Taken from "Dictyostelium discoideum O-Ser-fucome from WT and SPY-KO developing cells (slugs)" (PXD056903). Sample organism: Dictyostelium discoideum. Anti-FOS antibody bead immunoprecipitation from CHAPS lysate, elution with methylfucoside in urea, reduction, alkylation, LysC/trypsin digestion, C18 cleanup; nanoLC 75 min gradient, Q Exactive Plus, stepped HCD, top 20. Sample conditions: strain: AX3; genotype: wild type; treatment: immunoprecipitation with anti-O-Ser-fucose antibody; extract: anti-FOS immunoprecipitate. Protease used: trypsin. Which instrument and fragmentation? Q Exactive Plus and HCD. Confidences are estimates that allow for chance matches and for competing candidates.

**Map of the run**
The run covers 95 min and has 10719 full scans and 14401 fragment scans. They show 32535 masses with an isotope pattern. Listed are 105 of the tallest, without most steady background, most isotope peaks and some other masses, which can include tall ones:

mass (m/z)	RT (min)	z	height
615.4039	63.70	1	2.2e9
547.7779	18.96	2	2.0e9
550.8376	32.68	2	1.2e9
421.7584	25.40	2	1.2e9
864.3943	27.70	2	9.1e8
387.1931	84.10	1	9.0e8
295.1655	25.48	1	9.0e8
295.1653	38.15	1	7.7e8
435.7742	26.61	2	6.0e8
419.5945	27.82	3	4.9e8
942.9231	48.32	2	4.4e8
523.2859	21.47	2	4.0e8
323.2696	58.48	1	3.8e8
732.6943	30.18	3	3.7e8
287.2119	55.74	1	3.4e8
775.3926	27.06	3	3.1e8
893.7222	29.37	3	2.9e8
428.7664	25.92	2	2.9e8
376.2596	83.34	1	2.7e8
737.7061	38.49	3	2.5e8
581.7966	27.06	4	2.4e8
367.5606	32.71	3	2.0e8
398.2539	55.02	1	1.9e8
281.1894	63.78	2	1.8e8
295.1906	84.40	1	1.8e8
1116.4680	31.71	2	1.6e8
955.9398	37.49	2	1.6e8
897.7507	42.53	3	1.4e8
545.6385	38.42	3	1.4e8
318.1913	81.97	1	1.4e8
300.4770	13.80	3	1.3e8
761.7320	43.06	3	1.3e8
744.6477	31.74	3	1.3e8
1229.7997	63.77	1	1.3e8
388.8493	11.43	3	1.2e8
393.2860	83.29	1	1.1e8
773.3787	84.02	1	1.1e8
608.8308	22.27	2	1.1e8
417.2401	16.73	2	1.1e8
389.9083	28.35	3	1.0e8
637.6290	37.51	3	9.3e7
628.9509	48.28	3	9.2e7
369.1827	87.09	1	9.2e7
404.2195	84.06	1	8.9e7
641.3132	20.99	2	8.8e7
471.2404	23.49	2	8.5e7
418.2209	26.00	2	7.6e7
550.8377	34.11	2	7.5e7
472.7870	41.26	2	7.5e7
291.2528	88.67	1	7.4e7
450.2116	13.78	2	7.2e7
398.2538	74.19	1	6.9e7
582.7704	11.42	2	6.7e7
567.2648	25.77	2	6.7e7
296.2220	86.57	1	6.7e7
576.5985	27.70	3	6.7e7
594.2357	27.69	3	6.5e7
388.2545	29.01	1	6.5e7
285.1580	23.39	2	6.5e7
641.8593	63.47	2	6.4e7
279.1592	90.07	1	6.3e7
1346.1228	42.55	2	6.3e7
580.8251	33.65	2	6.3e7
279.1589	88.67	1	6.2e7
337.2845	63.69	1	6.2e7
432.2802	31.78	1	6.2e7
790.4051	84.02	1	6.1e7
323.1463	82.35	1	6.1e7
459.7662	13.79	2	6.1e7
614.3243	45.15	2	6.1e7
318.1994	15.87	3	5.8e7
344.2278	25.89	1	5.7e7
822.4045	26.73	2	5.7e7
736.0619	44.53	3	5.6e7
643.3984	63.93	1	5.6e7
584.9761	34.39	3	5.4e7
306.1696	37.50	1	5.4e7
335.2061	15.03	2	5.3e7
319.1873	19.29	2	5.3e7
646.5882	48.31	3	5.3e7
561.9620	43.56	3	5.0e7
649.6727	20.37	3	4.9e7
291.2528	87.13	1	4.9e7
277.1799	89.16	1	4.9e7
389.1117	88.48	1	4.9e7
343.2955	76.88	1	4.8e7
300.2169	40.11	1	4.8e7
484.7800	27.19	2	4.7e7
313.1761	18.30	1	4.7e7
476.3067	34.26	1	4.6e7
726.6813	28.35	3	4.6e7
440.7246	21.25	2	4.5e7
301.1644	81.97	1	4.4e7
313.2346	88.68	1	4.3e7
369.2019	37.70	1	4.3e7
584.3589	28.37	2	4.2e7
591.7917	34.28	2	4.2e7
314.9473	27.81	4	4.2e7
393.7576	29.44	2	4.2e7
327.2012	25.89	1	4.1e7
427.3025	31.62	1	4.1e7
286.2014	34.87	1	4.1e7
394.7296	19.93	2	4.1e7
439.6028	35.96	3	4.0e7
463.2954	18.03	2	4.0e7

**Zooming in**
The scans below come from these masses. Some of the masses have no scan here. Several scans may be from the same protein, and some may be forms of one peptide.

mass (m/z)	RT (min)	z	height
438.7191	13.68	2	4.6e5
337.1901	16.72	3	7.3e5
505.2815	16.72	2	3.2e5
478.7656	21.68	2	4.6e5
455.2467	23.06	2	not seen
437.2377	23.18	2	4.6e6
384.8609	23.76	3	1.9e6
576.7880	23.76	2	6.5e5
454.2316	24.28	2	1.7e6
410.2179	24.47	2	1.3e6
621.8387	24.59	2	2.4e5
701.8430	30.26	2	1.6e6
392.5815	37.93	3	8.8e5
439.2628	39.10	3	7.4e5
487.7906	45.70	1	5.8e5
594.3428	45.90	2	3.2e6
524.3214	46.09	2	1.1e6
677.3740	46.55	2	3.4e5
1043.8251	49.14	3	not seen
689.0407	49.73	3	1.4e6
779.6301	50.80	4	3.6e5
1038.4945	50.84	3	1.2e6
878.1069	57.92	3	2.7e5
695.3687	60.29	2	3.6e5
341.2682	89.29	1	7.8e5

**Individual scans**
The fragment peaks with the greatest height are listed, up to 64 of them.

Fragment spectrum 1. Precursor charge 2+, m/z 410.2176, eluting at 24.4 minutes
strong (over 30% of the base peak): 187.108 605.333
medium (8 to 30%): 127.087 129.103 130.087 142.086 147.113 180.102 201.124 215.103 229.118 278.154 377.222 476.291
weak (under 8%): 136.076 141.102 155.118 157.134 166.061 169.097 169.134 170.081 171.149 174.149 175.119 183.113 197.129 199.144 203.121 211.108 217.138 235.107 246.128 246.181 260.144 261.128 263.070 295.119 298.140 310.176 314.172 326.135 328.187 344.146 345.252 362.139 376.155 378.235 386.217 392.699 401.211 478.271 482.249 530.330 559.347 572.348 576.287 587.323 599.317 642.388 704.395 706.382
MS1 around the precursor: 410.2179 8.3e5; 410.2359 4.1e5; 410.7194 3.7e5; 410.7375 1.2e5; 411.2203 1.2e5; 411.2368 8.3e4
What each peak is: 147.113 y1; 278.154 y2; 377.222 y3; 476.291 y4; 605.333 y5; 704.395 y6; 215.103 b2; 344.146 b3; 129.103 y1-H2O; 130.087 y1-NH3; 260.144 y2-H2O; 261.128 y2-NH3; 587.323 y5-H2O; 326.135 b3-H2O; 187.108 a2; 401.211 precursor-H2O 2+; 171.149 internal VV-CO; 199.144 internal VV; 201.124 internal VE-CO; 211.108 internal VE-H2O; 229.118 internal VE; 310.176 internal VEV-H2O; 328.187 internal VEV
First choice: DVEVVMK
Conf.: confident, 99%
Source protein: Nascent polypeptide-associated complex subunit alpha (nacA, Q54U07)
Likely interfering peptide: LM[Oxidation]DVVVK, charge 2, m/z 410.24; its peaks: 246.181 y2; 345.252 y3; 376.155 b3; 559.347 y5; 706.382 y6

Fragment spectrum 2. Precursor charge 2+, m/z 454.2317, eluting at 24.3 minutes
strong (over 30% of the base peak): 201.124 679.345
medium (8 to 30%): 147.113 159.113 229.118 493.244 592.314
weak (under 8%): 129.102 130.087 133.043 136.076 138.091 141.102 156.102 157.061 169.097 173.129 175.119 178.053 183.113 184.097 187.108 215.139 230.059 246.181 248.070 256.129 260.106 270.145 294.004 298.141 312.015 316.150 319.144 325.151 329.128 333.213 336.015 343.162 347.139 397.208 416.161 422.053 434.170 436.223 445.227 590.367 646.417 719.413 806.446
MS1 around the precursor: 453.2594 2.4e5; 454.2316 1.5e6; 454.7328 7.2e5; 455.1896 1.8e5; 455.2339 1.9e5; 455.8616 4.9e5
What each peak is: 147.113 y1; 246.181 y2; 333.213 y3; 493.244 y4; 592.314 y5; 679.345 y6; 229.118 b2; 316.150 b3; 129.102 y1-H2O; 130.087 y1-NH3; 298.141 b3-H2O; 397.208 b4-H2O; 201.124 a2; 445.227 precursor-H2O 2+; 159.113 internal SV-CO; 169.097 internal SV-H2O; 187.108 internal SV; 230.059 internal C[Carbamidomethyl]S-H2O; 248.070 internal C[Carbamidomethyl]S; 260.106 internal VC[Carbamidomethyl]; 329.128 internal SVC[Carbamidomethyl]-H2O; 347.139 internal SVC[Carbamidomethyl]; 434.170 internal SVC[Carbamidomethyl]S; 133.043 imm. C(cam)
First choice: DLSVC[Carbamidomethyl]SVK
Conf.: confident, 99%
Source protein: Small ribosomal subunit protein eS7 (rps7, Q54I41)

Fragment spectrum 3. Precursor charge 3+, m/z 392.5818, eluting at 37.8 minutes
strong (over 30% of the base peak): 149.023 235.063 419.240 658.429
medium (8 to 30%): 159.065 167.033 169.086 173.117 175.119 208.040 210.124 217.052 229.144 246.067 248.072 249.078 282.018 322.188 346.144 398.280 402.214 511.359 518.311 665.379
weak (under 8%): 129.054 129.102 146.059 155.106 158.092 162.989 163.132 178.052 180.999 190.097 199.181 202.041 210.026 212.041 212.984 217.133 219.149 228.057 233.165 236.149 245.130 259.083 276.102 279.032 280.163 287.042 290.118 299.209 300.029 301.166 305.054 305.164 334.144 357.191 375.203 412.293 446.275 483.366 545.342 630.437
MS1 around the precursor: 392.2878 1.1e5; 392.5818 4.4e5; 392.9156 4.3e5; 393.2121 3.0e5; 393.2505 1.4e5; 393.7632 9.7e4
What each peak is: 175.119 y1; 322.188 y2; 419.240 y3; 210.124 y3 2+; 518.311 y4; 665.379 y5; 299.209 b3; 398.280 b4; 511.359 b5; 658.429 b6; 158.092 y1-NH3; 305.164 y2-NH3; 402.214 y3-NH3; 483.366 a5; 630.437 a6; 217.133 internal PF-CO; 245.130 internal PF
First choice: KAVVIFVPFR
Conf.: confident, 99%
Source protein: Small ribosomal subunit protein eS7 (rps7, Q54I41)

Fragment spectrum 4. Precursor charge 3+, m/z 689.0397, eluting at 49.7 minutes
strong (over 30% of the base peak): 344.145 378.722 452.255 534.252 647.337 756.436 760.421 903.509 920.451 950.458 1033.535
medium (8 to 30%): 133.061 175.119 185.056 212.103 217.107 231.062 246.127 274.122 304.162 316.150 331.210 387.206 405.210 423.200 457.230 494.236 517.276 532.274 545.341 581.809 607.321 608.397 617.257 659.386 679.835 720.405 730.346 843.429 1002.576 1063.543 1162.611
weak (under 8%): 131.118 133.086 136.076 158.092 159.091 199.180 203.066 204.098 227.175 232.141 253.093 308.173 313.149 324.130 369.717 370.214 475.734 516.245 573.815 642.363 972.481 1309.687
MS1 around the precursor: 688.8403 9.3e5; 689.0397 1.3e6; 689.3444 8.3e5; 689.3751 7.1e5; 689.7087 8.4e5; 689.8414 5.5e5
What each peak is: 175.119 y1; 232.141 y2; 331.210 y3; 545.341 y5; 659.386 y6; 756.436 y7; 378.722 y7 2+; 903.509 y8; 452.255 y8 2+; 1002.576 y9; 308.173 b3; 423.200 b4; 212.103 b4 2+; 494.236 b5; 607.321 b6; 304.162 b6 2+; 720.405 b7; 950.458 b9; 475.734 b9 2+; 1063.543 b10; 532.274 b10 2+; 1162.611 b11; 581.809 b11 2+; 1309.687 b12; 158.092 y1-NH3; 642.363 y6-NH3; 369.717 y7-H2O 2+; 199.180 internal IL-CO; 203.066 internal DD-CO; 227.175 internal IL; 231.062 internal DD; 253.093 internal HD; 313.149 internal PNT; 324.130 internal HDA; 344.145 internal LDD; 457.230 internal ILDD
First choice: AVHDAILDDLVFPNTIVGR
Conf.: confident, 99%
Source protein: Small ribosomal subunit protein eS7 (rps7, Q54I41)

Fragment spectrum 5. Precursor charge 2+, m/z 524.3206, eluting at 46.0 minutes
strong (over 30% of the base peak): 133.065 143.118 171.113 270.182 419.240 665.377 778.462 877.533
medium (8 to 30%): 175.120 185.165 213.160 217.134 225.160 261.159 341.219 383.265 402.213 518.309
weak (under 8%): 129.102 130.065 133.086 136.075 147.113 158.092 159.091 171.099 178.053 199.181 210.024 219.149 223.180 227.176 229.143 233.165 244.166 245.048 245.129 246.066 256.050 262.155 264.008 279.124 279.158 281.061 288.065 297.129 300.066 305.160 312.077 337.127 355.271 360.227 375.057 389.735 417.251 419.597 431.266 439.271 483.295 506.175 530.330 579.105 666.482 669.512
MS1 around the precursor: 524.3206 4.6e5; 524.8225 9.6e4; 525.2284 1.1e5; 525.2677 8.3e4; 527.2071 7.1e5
Compared with scan 3, the neutral mass is about 128.10 Da lighter. The peaks in common include scan 3's y1, y3, y4 and y5. Moved by the same mass: that scan's b3 to 171.113 (b2 here), b4 to 270.182 (b3 here), b5 to 383.265 (b4 here), b6 to 530.330 (b5 here).
What each peak is: 175.120 y1; 419.240 y3; 518.309 y4; 665.377 y5; 778.462 y6; 389.735 y6 2+; 877.533 y7; 439.271 y7 2+; 171.113 b2; 270.182 b3; 383.265 b4; 530.330 b5; 158.092 y1-NH3; 305.160 y2-NH3; 402.213 y3-NH3; 143.118 a2; 355.271 a4; 185.165 internal VI-CO; 213.160 internal VI; 217.134 internal PF-CO; 233.165 internal IF-CO; 245.129 internal PF; 261.159 internal IF; 360.227 internal VIF
First choice: AVVIFVPFR
Conf.: confident, 99%
Source protein: Small ribosomal subunit protein eS7 (rps7, Q54I41)

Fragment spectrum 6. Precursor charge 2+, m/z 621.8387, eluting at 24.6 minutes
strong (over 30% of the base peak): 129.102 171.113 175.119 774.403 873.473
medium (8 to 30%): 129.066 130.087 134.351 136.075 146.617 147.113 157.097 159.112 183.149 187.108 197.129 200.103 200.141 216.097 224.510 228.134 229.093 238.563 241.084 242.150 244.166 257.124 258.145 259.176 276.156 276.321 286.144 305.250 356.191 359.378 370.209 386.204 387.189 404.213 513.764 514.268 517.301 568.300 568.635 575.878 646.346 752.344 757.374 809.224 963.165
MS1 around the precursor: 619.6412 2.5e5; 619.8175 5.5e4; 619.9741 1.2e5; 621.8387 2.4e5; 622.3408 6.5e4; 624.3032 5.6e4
What each peak is: 147.113 y1; 276.156 y2; 404.213 y3; 517.301 y4; 646.346 y5; 774.403 y6; 873.473 y7; 171.113 b2; 242.150 b3; 370.209 b4; 129.102 y1-H2O; 130.087 y1-NH3; 258.145 y2-H2O; 386.204 y3-H2O; 387.189 y3-NH3; 757.374 y6-NH3; 129.066 internal GA; 200.103 internal AQ; 200.141 internal QV-CO; 228.134 internal QV; 257.124 internal GAQ; 356.191 internal QVQ
First choice: LGAQVQELQEK
Conf.: confident, 99%
Source protein: Nucleoprotein TPR/MLP1-2 domain-containing protein (DDB_G0288073, Q54JG6)

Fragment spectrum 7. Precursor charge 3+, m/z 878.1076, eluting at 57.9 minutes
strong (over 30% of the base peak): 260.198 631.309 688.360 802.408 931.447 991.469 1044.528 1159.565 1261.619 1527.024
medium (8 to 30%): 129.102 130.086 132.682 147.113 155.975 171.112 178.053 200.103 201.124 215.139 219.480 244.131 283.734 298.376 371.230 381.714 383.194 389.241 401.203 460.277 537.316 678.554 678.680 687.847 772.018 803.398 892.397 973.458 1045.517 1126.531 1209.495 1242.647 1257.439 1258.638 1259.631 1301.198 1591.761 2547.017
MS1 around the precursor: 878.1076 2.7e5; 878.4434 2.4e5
What each peak is: 147.113 y1; 260.198 y2; 389.241 y3; 460.277 y4; 688.360 y6; 802.408 y7; 931.447 y8; 1044.528 y9; 1159.565 y10; 1258.638 y11; 171.112 b2; 401.203 b4; 892.397 b8; 991.469 b9; 1261.619 b12; 129.102 y1-H2O; 130.086 y1-NH3; 371.230 y3-H2O; 383.194 b4-H2O; 973.458 b9-H2O; 200.103 internal AQ; 201.124 internal TV; 1259.631 y11 M+1
First choice: VATEFENTVAQALVDLENNNAELK
Conf.: confident, 99%
Source protein: Small ribosomal subunit protein eS7 (rps7, Q54I41)

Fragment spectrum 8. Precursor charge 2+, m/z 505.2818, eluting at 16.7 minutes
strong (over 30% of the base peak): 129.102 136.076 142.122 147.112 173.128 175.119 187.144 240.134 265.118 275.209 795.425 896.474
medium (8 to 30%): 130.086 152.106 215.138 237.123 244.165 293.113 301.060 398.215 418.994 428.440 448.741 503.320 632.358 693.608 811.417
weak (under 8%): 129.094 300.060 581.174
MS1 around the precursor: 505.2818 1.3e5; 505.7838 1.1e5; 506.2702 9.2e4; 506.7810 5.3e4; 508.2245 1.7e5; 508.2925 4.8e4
What each peak is: 147.112 y1; 275.209 y2; 503.320 y4; 632.358 y5; 795.425 y6; 398.215 y6 2+; 896.474 y7; 448.741 y7 2+; 215.138 b2; 129.102 y1-H2O; 130.086 y1-NH3; 187.144 a2; 237.123 internal TY-CO; 265.118 internal TY; 293.113 internal YE; 136.076 imm. Y
First choice: LTYEVEKK
Conf.: confident, 99%
Source protein: Small ribosomal subunit protein eS7 (rps7, Q54I41)

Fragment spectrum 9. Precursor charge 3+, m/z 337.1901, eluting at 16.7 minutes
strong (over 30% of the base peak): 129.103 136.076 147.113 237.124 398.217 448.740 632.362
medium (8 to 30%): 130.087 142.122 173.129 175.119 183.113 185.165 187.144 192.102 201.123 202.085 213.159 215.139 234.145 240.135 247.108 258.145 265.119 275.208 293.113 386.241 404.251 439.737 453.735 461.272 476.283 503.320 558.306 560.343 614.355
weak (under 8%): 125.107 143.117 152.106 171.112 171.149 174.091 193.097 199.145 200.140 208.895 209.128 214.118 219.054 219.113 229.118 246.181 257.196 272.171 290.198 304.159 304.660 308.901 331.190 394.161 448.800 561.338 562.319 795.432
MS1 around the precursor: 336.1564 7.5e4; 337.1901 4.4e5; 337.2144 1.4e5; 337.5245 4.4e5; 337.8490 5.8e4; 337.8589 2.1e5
The same neutral mass as scan 8, in a different charge state and at about the same time. The peaks in common include scan 8's b2, y1, y2, y4, y5, y6, y6 2+ and y7 2+.
What each peak is: 147.113 y1; 275.208 y2; 404.251 y3; 503.320 y4; 632.362 y5; 795.432 y6; 398.217 y6 2+; 448.740 y7 2+; 215.139 b2; 129.103 y1-H2O; 130.087 y1-NH3; 257.196 y2-H2O; 386.241 y3-H2O; 614.355 y5-H2O; 439.737 y7-H2O 2+; 187.144 a2; 331.190 precursor-H2O 3+; 201.123 internal EV-CO; 229.118 internal EV; 237.124 internal TY-CO; 240.135 internal EK-H2O; 247.108 internal TY-H2O; 258.145 internal EK; 265.119 internal TY; 293.113 internal YE; 394.161 internal TYE; 136.076 imm. Y
First choice: LTYEVEKK
Conf.: confident, 99%
Source protein: Small ribosomal subunit protein eS7 (rps7, Q54I41)

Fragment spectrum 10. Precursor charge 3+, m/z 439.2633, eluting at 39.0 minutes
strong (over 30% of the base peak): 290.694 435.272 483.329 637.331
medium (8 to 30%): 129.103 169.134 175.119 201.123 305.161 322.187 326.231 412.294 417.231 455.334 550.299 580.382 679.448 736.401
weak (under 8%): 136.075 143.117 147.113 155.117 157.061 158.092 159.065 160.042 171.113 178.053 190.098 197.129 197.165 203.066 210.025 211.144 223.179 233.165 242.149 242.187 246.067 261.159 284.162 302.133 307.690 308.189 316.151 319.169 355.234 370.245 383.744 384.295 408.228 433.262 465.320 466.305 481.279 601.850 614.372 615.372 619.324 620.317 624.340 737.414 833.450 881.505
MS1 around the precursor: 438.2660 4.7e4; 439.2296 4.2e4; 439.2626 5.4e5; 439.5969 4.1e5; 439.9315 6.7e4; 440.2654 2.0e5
What each peak is: 175.119 y1; 322.187 y2; 435.272 y3; 550.299 y4; 637.331 y5; 319.169 y5 2+; 736.401 y6; 833.450 y7; 417.231 y7 2+; 242.187 b2; 412.294 b4; 483.329 b5; 580.382 b6; 290.694 b6 2+; 679.448 b7; 383.744 b8 2+; 881.505 b9; 158.092 y1-NH3; 305.161 y2-NH3; 619.324 y5-H2O; 408.228 y7-H2O 2+; 465.320 b5-H2O; 466.305 b5-NH3; 233.165 b5-H2O 2+; 384.295 a4; 455.334 a5; 433.262 precursor-H2O 3+; 143.117 internal LG-CO; 169.134 internal PV-CO; 171.113 internal LG; 197.129 internal PV; 203.066 internal SD; 242.149 internal GLA; 261.159 internal IF; 284.162 internal PVS; 302.133 internal VSD; 316.151 internal SDI; 355.234 internal LGLA
First choice: KLGLAPVSDIFR
Conf.: confident, 99%
Source protein: Nascent polypeptide-associated complex subunit alpha (nacA, Q54U07)

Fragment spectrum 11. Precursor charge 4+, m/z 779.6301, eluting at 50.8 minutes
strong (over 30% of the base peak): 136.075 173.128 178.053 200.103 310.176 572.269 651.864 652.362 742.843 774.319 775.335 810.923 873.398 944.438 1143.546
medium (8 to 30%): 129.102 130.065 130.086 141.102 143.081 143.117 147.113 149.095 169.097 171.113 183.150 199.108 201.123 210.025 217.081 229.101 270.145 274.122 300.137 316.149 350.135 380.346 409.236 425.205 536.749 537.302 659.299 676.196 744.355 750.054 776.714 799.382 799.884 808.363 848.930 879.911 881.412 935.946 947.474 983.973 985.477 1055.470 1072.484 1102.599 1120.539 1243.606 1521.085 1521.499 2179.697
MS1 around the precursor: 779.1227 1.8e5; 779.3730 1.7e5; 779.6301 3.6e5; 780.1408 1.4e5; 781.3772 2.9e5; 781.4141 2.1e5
What each peak is: 147.113 y1; 310.176 y2; 425.205 y3; 572.269 y4; 659.299 y5; 774.319 y6; 873.398 y7; 944.438 y8; 1072.484 y9; 536.749 y9 2+; 1143.546 y10; 143.081 b2; 274.122 b3; 935.946 b18 2+; 985.477 b19 2+; 1120.539 b22 2+; 129.102 y1-H2O; 130.086 y1-NH3; 1055.470 y9-NH3; 141.102 internal PA-CO; 143.117 internal AV-CO; 169.097 internal PA; 171.113 internal AV; 199.108 internal PT; 200.103 internal AQ; 217.081 internal ES; 229.101 internal MP; 270.145 internal APT; 300.137 internal AMP; 350.135 internal DSF; 537.302 internal PAPTAV; 136.075 imm. Y
First choice: AAMPAPTAVKESEESEEIVAQAVDSFDYK selected as M+3
Conf.: fairly confident, 90%
Source protein: Nascent polypeptide-associated complex subunit alpha (nacA, Q54U07)

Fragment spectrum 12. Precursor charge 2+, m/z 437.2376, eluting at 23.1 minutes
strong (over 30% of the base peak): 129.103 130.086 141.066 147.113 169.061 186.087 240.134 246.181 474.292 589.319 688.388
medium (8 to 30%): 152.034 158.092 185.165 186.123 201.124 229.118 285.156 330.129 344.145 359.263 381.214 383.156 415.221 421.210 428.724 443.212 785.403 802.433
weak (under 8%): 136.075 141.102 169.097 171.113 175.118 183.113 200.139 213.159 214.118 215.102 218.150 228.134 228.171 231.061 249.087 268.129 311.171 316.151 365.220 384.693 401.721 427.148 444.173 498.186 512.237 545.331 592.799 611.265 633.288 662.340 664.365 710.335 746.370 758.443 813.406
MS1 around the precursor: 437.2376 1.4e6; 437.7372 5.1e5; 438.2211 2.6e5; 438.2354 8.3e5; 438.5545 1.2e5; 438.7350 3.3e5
What each peak is: 147.113 y1; 246.181 y2; 359.263 y3; 474.292 y4; 589.319 y5; 688.388 y6; 802.433 y7; 401.721 y7 2+; 186.087 b2; 285.156 b3; 129.103 y1-H2O; 130.086 y1-NH3; 228.171 y2-H2O; 785.403 y7-NH3; 169.061 b2-NH3; 268.129 b3-NH3; 383.156 b4-NH3; 498.186 b5-NH3; 611.265 b6-NH3; 710.335 b7-NH3; 158.092 a2; 428.724 precursor-NH3 2+; 185.165 internal IV-CO; 186.123 internal NV-CO; 201.124 internal DI-CO; 213.159 internal IV; 214.118 internal NV; 215.102 internal VD; 229.118 internal DI; 231.061 internal DD; 330.129 internal VDD; 344.145 internal DDI; 443.212 internal VDDI; 444.173 internal NVDD
First choice: ANVDDIVK
Conf.: confident, 99%
Source protein: Nascent polypeptide-associated complex subunit alpha (nacA, Q54U07)

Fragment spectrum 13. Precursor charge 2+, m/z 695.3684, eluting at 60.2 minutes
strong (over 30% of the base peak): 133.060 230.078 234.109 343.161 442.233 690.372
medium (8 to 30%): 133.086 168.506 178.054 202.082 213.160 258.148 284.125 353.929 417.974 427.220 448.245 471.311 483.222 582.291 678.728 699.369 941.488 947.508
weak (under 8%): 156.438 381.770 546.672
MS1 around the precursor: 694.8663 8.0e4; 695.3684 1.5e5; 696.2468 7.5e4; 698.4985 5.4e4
What each peak is: 133.060 y1; 234.109 y2; 448.245 y4; 690.372 y6; 947.508 y9; 230.078 b2; 343.161 b3; 442.233 b4; 699.369 b7; 941.488 b9; 582.291 b6-H2O; 202.082 a2; 213.160 internal LV
First choice: NDLVSAVLELTTN selected as M+1
Conf.: confident, 99%
Source protein: Nascent polypeptide-associated complex subunit alpha (nacA, Q54U07)

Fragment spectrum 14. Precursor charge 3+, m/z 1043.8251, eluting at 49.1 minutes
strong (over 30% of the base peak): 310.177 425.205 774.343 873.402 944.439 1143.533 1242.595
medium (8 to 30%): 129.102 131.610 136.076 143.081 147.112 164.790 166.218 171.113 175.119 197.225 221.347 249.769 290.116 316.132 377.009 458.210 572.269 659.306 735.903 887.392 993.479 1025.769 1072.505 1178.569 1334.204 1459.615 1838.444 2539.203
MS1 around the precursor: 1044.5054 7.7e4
What each peak is: 147.112 y1; 310.177 y2; 425.205 y3; 572.269 y4; 659.306 y5; 774.343 y6; 873.402 y7; 944.439 y8; 1072.505 y9; 1143.533 y10; 1242.595 y11; 143.081 b2; 290.116 b3; 458.210 b5; 887.392 b17 2+; 993.479 b19 2+; 129.102 y1-H2O; 2539.203 b25-H2O; 171.113 internal AV; 316.132 internal AM[Oxidation]P; 136.076 imm. Y
First choice: AAM[Oxidation]PAPTAVKESEESEEIVAQAVDSFDYK selected as M+1
Conf.: confident, 99%
Source protein: Nascent polypeptide-associated complex subunit alpha (nacA, Q54U07)

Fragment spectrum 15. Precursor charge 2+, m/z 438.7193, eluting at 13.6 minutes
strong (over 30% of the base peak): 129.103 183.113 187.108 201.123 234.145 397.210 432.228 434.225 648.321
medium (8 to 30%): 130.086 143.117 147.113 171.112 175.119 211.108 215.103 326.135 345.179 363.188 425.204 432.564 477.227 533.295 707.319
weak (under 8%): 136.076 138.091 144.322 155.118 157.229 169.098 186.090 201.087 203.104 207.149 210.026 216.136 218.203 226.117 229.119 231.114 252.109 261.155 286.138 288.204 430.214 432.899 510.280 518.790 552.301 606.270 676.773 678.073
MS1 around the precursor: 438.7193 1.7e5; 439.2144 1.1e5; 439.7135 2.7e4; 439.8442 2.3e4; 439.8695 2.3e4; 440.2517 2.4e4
What each peak is: 147.113 y1; 234.145 y2; 363.188 y3; 434.225 y4; 533.295 y5; 648.321 y6; 229.119 b2; 129.103 y1-H2O; 130.086 y1-NH3; 216.136 y2-H2O; 345.179 y3-H2O; 211.108 b2-H2O; 326.135 b3-H2O; 425.204 b4-H2O; 201.123 a2; 143.117 internal VA-CO; 171.112 internal VA; 187.108 internal VD-CO; 201.087 internal AE; 215.103 internal VD; 286.138 internal DVA
First choice: EVDVAESK
Conf.: confident, 99%
Source protein: Small ribosomal subunit protein eS7 (rps7, Q54I41)

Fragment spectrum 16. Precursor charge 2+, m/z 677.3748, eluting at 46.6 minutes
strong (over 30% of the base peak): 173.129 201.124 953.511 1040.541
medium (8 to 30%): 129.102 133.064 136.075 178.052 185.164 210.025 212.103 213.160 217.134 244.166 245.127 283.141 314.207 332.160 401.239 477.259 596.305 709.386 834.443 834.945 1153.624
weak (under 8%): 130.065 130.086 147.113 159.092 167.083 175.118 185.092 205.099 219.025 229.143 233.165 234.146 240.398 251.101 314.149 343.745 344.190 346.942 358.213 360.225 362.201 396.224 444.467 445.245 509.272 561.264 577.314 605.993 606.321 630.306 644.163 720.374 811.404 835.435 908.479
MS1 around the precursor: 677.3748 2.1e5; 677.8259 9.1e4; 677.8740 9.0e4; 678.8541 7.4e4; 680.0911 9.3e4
What each peak is: 147.113 y1; 234.146 y2; 362.201 y3; 509.272 y4; 596.305 y5; 709.386 y6; 953.511 y8; 477.259 y8 2+; 1040.541 y9; 1153.624 y10; 577.314 y10 2+; 201.124 b2; 314.207 b3; 401.239 b4; 129.102 y1-H2O; 130.086 y1-NH3; 344.190 y3-H2O; 173.129 a2; 167.083 internal SP-H2O; 185.092 internal SP; 217.134 internal PF-CO; 245.127 internal PF; 314.149 internal SPF-H2O; 332.160 internal SPF; 358.213 internal PFI; 445.245 internal ISPF; 720.374 internal PFISFQ
First choice: SIISPFISFQSK
Conf.: confident, 99%
Source protein: Guanylate kinase (guk1, Q54XF2)

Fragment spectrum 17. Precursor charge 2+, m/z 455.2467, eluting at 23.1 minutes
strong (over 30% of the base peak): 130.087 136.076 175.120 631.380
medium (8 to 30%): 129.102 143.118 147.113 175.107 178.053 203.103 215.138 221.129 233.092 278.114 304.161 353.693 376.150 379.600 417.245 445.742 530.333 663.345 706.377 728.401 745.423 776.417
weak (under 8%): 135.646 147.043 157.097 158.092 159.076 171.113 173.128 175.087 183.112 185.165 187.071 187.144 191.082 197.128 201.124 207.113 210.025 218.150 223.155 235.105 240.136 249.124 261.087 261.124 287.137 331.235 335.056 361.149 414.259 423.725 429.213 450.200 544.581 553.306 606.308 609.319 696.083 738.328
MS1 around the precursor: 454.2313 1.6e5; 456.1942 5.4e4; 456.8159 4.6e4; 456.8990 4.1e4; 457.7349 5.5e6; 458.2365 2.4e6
What each peak is: 175.120 y1; 304.161 y2; 417.245 y3; 530.333 y4; 631.380 y5; 745.423 y6; 278.114 b2; 158.092 y1-NH3; 287.137 y2-NH3; 728.401 y6-NH3; 261.087 b2-NH3; 361.149 b3-H2O; 445.742 precursor-H2O 2+; 187.144 internal TI-CO; 197.128 internal TI-H2O; 215.138 internal TI; 136.076 imm. Y
First choice: YNTIIER selected as M+1
Conf.: confident, 99%
Source protein: Nucleoprotein TPR/MLP1-2 domain-containing protein (DDB_G0288073, Q54JG6)

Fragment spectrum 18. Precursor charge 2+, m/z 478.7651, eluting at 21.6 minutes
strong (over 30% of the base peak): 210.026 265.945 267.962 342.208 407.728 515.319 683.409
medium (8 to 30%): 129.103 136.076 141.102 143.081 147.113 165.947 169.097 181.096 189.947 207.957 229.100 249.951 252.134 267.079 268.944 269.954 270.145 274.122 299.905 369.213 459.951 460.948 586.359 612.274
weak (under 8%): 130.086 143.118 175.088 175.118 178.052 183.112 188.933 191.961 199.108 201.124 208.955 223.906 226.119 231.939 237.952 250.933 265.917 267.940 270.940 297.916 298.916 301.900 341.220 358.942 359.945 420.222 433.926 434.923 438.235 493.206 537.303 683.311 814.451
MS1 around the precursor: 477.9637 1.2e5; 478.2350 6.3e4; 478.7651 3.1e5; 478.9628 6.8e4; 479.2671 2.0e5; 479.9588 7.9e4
What each peak is: 147.113 y1; 515.319 y5; 586.359 y6; 683.409 y7; 342.208 y7 2+; 814.451 y8; 407.728 y8 2+; 143.081 b2; 274.122 b3; 129.103 y1-H2O; 130.086 y1-NH3; 252.134 internal APT-H2O; 270.145 internal APT; 369.213 internal PTAV; 438.235 internal PAPTA; 537.303 internal PAPTAV
First choice: AAMPAPTAVK
Conf.: confident, 99%
Source protein: Nascent polypeptide-associated complex subunit alpha (nacA, Q54U07)

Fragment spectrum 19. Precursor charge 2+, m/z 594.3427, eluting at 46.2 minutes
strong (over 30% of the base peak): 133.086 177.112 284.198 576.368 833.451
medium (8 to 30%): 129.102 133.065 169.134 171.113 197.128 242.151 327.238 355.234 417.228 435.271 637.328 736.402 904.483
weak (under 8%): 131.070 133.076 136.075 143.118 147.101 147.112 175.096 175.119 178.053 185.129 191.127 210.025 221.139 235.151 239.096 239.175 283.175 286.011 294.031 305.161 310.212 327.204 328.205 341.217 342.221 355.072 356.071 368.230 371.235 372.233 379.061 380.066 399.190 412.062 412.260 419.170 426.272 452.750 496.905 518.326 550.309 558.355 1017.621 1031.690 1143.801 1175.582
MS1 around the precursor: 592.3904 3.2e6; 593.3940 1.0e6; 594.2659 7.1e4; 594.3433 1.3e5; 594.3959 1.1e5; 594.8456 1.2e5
Against scan 10, the neutral mass is about 128.10 Da lighter. The peaks in common include scan 10's y1, y3, y4, y5, y6, y7 and y7 2+. Moved by the same mass: scan 10's b4 to 284.198 (b3 here), b5 to 355.234 (b4 here).
What each peak is: 175.119 y1; 435.271 y3; 550.309 y4; 637.328 y5; 736.402 y6; 833.451 y7; 417.228 y7 2+; 904.483 y8; 452.750 y8 2+; 171.113 b2; 284.198 b3; 355.234 b4; 305.161 y2-NH3; 143.118 a2; 327.238 a4; 242.151 internal GLA; 399.190 internal PVSD
First choice: LGLAPVSDIFR
Conf.: confident, 99%
Source protein: Nascent polypeptide-associated complex subunit alpha (nacA, Q54U07)

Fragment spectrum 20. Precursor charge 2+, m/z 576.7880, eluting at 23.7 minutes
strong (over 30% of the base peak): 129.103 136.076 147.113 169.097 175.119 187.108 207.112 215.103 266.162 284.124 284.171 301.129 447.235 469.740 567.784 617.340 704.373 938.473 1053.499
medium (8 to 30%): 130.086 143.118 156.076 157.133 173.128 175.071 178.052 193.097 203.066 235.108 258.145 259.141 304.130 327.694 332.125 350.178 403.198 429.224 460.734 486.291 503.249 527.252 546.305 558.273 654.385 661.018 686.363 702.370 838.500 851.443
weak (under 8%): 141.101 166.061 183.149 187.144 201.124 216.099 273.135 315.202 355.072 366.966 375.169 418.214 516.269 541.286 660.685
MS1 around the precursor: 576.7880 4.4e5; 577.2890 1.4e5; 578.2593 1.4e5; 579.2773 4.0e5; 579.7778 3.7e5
What each peak is: 147.113 y1; 284.171 y2; 447.235 y3; 546.305 y4; 617.340 y5; 704.373 y6; 851.443 y7; 938.473 y8; 469.740 y8 2+; 1053.499 y9; 527.252 y9 2+; 215.103 b2; 129.103 y1-H2O; 130.086 y1-NH3; 266.162 y2-H2O; 429.224 y3-H2O; 686.363 y6-H2O; 460.734 y8-H2O 2+; 284.124 b3-H2O; 187.108 a2; 567.784 precursor-H2O 2+; 175.071 internal DS-CO; 203.066 internal DS; 207.112 internal SF-CO; 235.108 internal SF; 258.145 internal SAV; 273.135 internal YH-CO; 301.129 internal YH; 136.076 imm. Y
First choice: VDSFSAVYHK
Conf.: confident, 99%
Source protein: Small ribosomal subunit protein eS7 (rps7, Q54I41)

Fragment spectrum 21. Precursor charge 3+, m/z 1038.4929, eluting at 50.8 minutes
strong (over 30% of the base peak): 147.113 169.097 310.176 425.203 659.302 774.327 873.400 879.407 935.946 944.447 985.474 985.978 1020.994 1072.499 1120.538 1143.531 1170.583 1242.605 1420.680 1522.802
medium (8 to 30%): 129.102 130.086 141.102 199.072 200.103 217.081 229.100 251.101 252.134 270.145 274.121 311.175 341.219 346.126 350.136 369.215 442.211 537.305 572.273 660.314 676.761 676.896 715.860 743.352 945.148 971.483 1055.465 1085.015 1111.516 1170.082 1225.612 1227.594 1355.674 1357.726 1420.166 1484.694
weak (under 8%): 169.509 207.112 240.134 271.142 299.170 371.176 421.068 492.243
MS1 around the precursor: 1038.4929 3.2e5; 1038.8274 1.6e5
What each peak is: 147.113 y1; 310.176 y2; 425.203 y3; 572.273 y4; 659.302 y5; 774.327 y6; 873.400 y7; 944.447 y8; 1072.499 y9; 1143.531 y10; 1242.605 y11; 1355.674 y12; 1420.166 y26 2+; 274.121 b3; 371.176 b4; 442.211 b5; 879.407 b17 2+; 935.946 b18 2+; 985.474 b19 2+; 1020.994 b20 2+; 1085.015 b21 2+; 1120.538 b22 2+; 1170.082 b23 2+; 1227.594 b24 2+; 129.102 y1-H2O; 130.086 y1-NH3; 1055.465 y9-NH3; 1111.516 b22-H2O 2+; 141.102 internal PA-CO; 169.097 internal PA; 199.072 internal ES-H2O; 200.103 internal AQ; 217.081 internal ES; 229.100 internal MP; 252.134 internal APT-H2O; 270.145 internal APT; 271.142 internal AQA; 299.170 internal VAQ; 346.126 internal ESE; 350.136 internal DSF; 369.215 internal PTAV; 537.305 internal PAPTAV; 985.978 b19 2+ M+1; 1170.583 b23 2+ M+1; 1420.680 y26 2+ M+1
First choice: AAMPAPTAVKESEESEEIVAQAVDSFDYK selected as M+1
Conf.: confident, 99%
Source protein: Nascent polypeptide-associated complex subunit alpha (nacA, Q54U07)

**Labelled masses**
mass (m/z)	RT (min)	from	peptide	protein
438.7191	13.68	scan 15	EVDVAESK	rps7
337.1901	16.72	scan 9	LTYEVEKK	rps7
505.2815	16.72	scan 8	LTYEVEKK	rps7
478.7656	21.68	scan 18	AAMPAPTAVK	nacA
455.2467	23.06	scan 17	YNTIIER selected as M+1	Nucleoprotein TPR/MLP1-2 domain-containing protein (Q54JG6)
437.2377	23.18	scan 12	ANVDDIVK	nacA
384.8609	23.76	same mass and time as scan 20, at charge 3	VDSFSAVYHK	rps7
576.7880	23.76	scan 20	VDSFSAVYHK	rps7
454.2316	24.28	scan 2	DLSVC[Carbamidomethyl]SVK	rps7
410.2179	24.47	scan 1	DVEVVMK	nacA
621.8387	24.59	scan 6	LGAQVQELQEK	Nucleoprotein TPR/MLP1-2 domain-containing protein (Q54JG6)
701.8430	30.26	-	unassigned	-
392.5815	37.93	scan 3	KAVVIFVPFR	rps7
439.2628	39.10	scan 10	KLGLAPVSDIFR	nacA
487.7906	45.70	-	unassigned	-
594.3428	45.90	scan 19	LGLAPVSDIFR	nacA
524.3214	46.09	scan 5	AVVIFVPFR	rps7
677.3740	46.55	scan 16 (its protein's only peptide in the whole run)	SIISPFISFQSK	guk1 (rests on one peptide)
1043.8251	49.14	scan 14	AAM[Oxidation]PAPTAVKESEESEEIVAQAVDSFDYK selected as M+1	nacA
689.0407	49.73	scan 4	AVHDAILDDLVFPNTIVGR	rps7
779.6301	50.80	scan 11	AAMPAPTAVKESEESEEIVAQAVDSFDYK selected as M+3	nacA
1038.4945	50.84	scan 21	AAMPAPTAVKESEESEEIVAQAVDSFDYK selected as M+1	nacA
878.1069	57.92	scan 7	VATEFENTVAQALVDLENNNAELK	rps7
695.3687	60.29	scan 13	NDLVSAVLELTTN selected as M+1	nacA
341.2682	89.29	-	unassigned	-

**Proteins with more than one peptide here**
- Scans 1, 10, 11, 12, 13, 14, 18, 19 and 21: 7 peptides of Nascent polypeptide-associated complex subunit alpha (nacA, Q54U07). These scans cover residues 22-33, 82-118, 124-130 and 148-160 of its 160 residues.
- Scans 2, 3, 4, 5, 7, 8, 9, 15 and 20: 8 peptides of Small ribosomal subunit protein eS7 (rps7, Q54I41). These scans cover residues 13-36, 40-65, 77-84, 121-139 and 167-176 of its 193 residues.
- Scans 6 and 17: 2 peptides of Nucleoprotein TPR/MLP1-2 domain-containing protein (DDB_G0288073, Q54JG6). These scans cover residues 979-985 and 1373-1383 of its 2037 residues.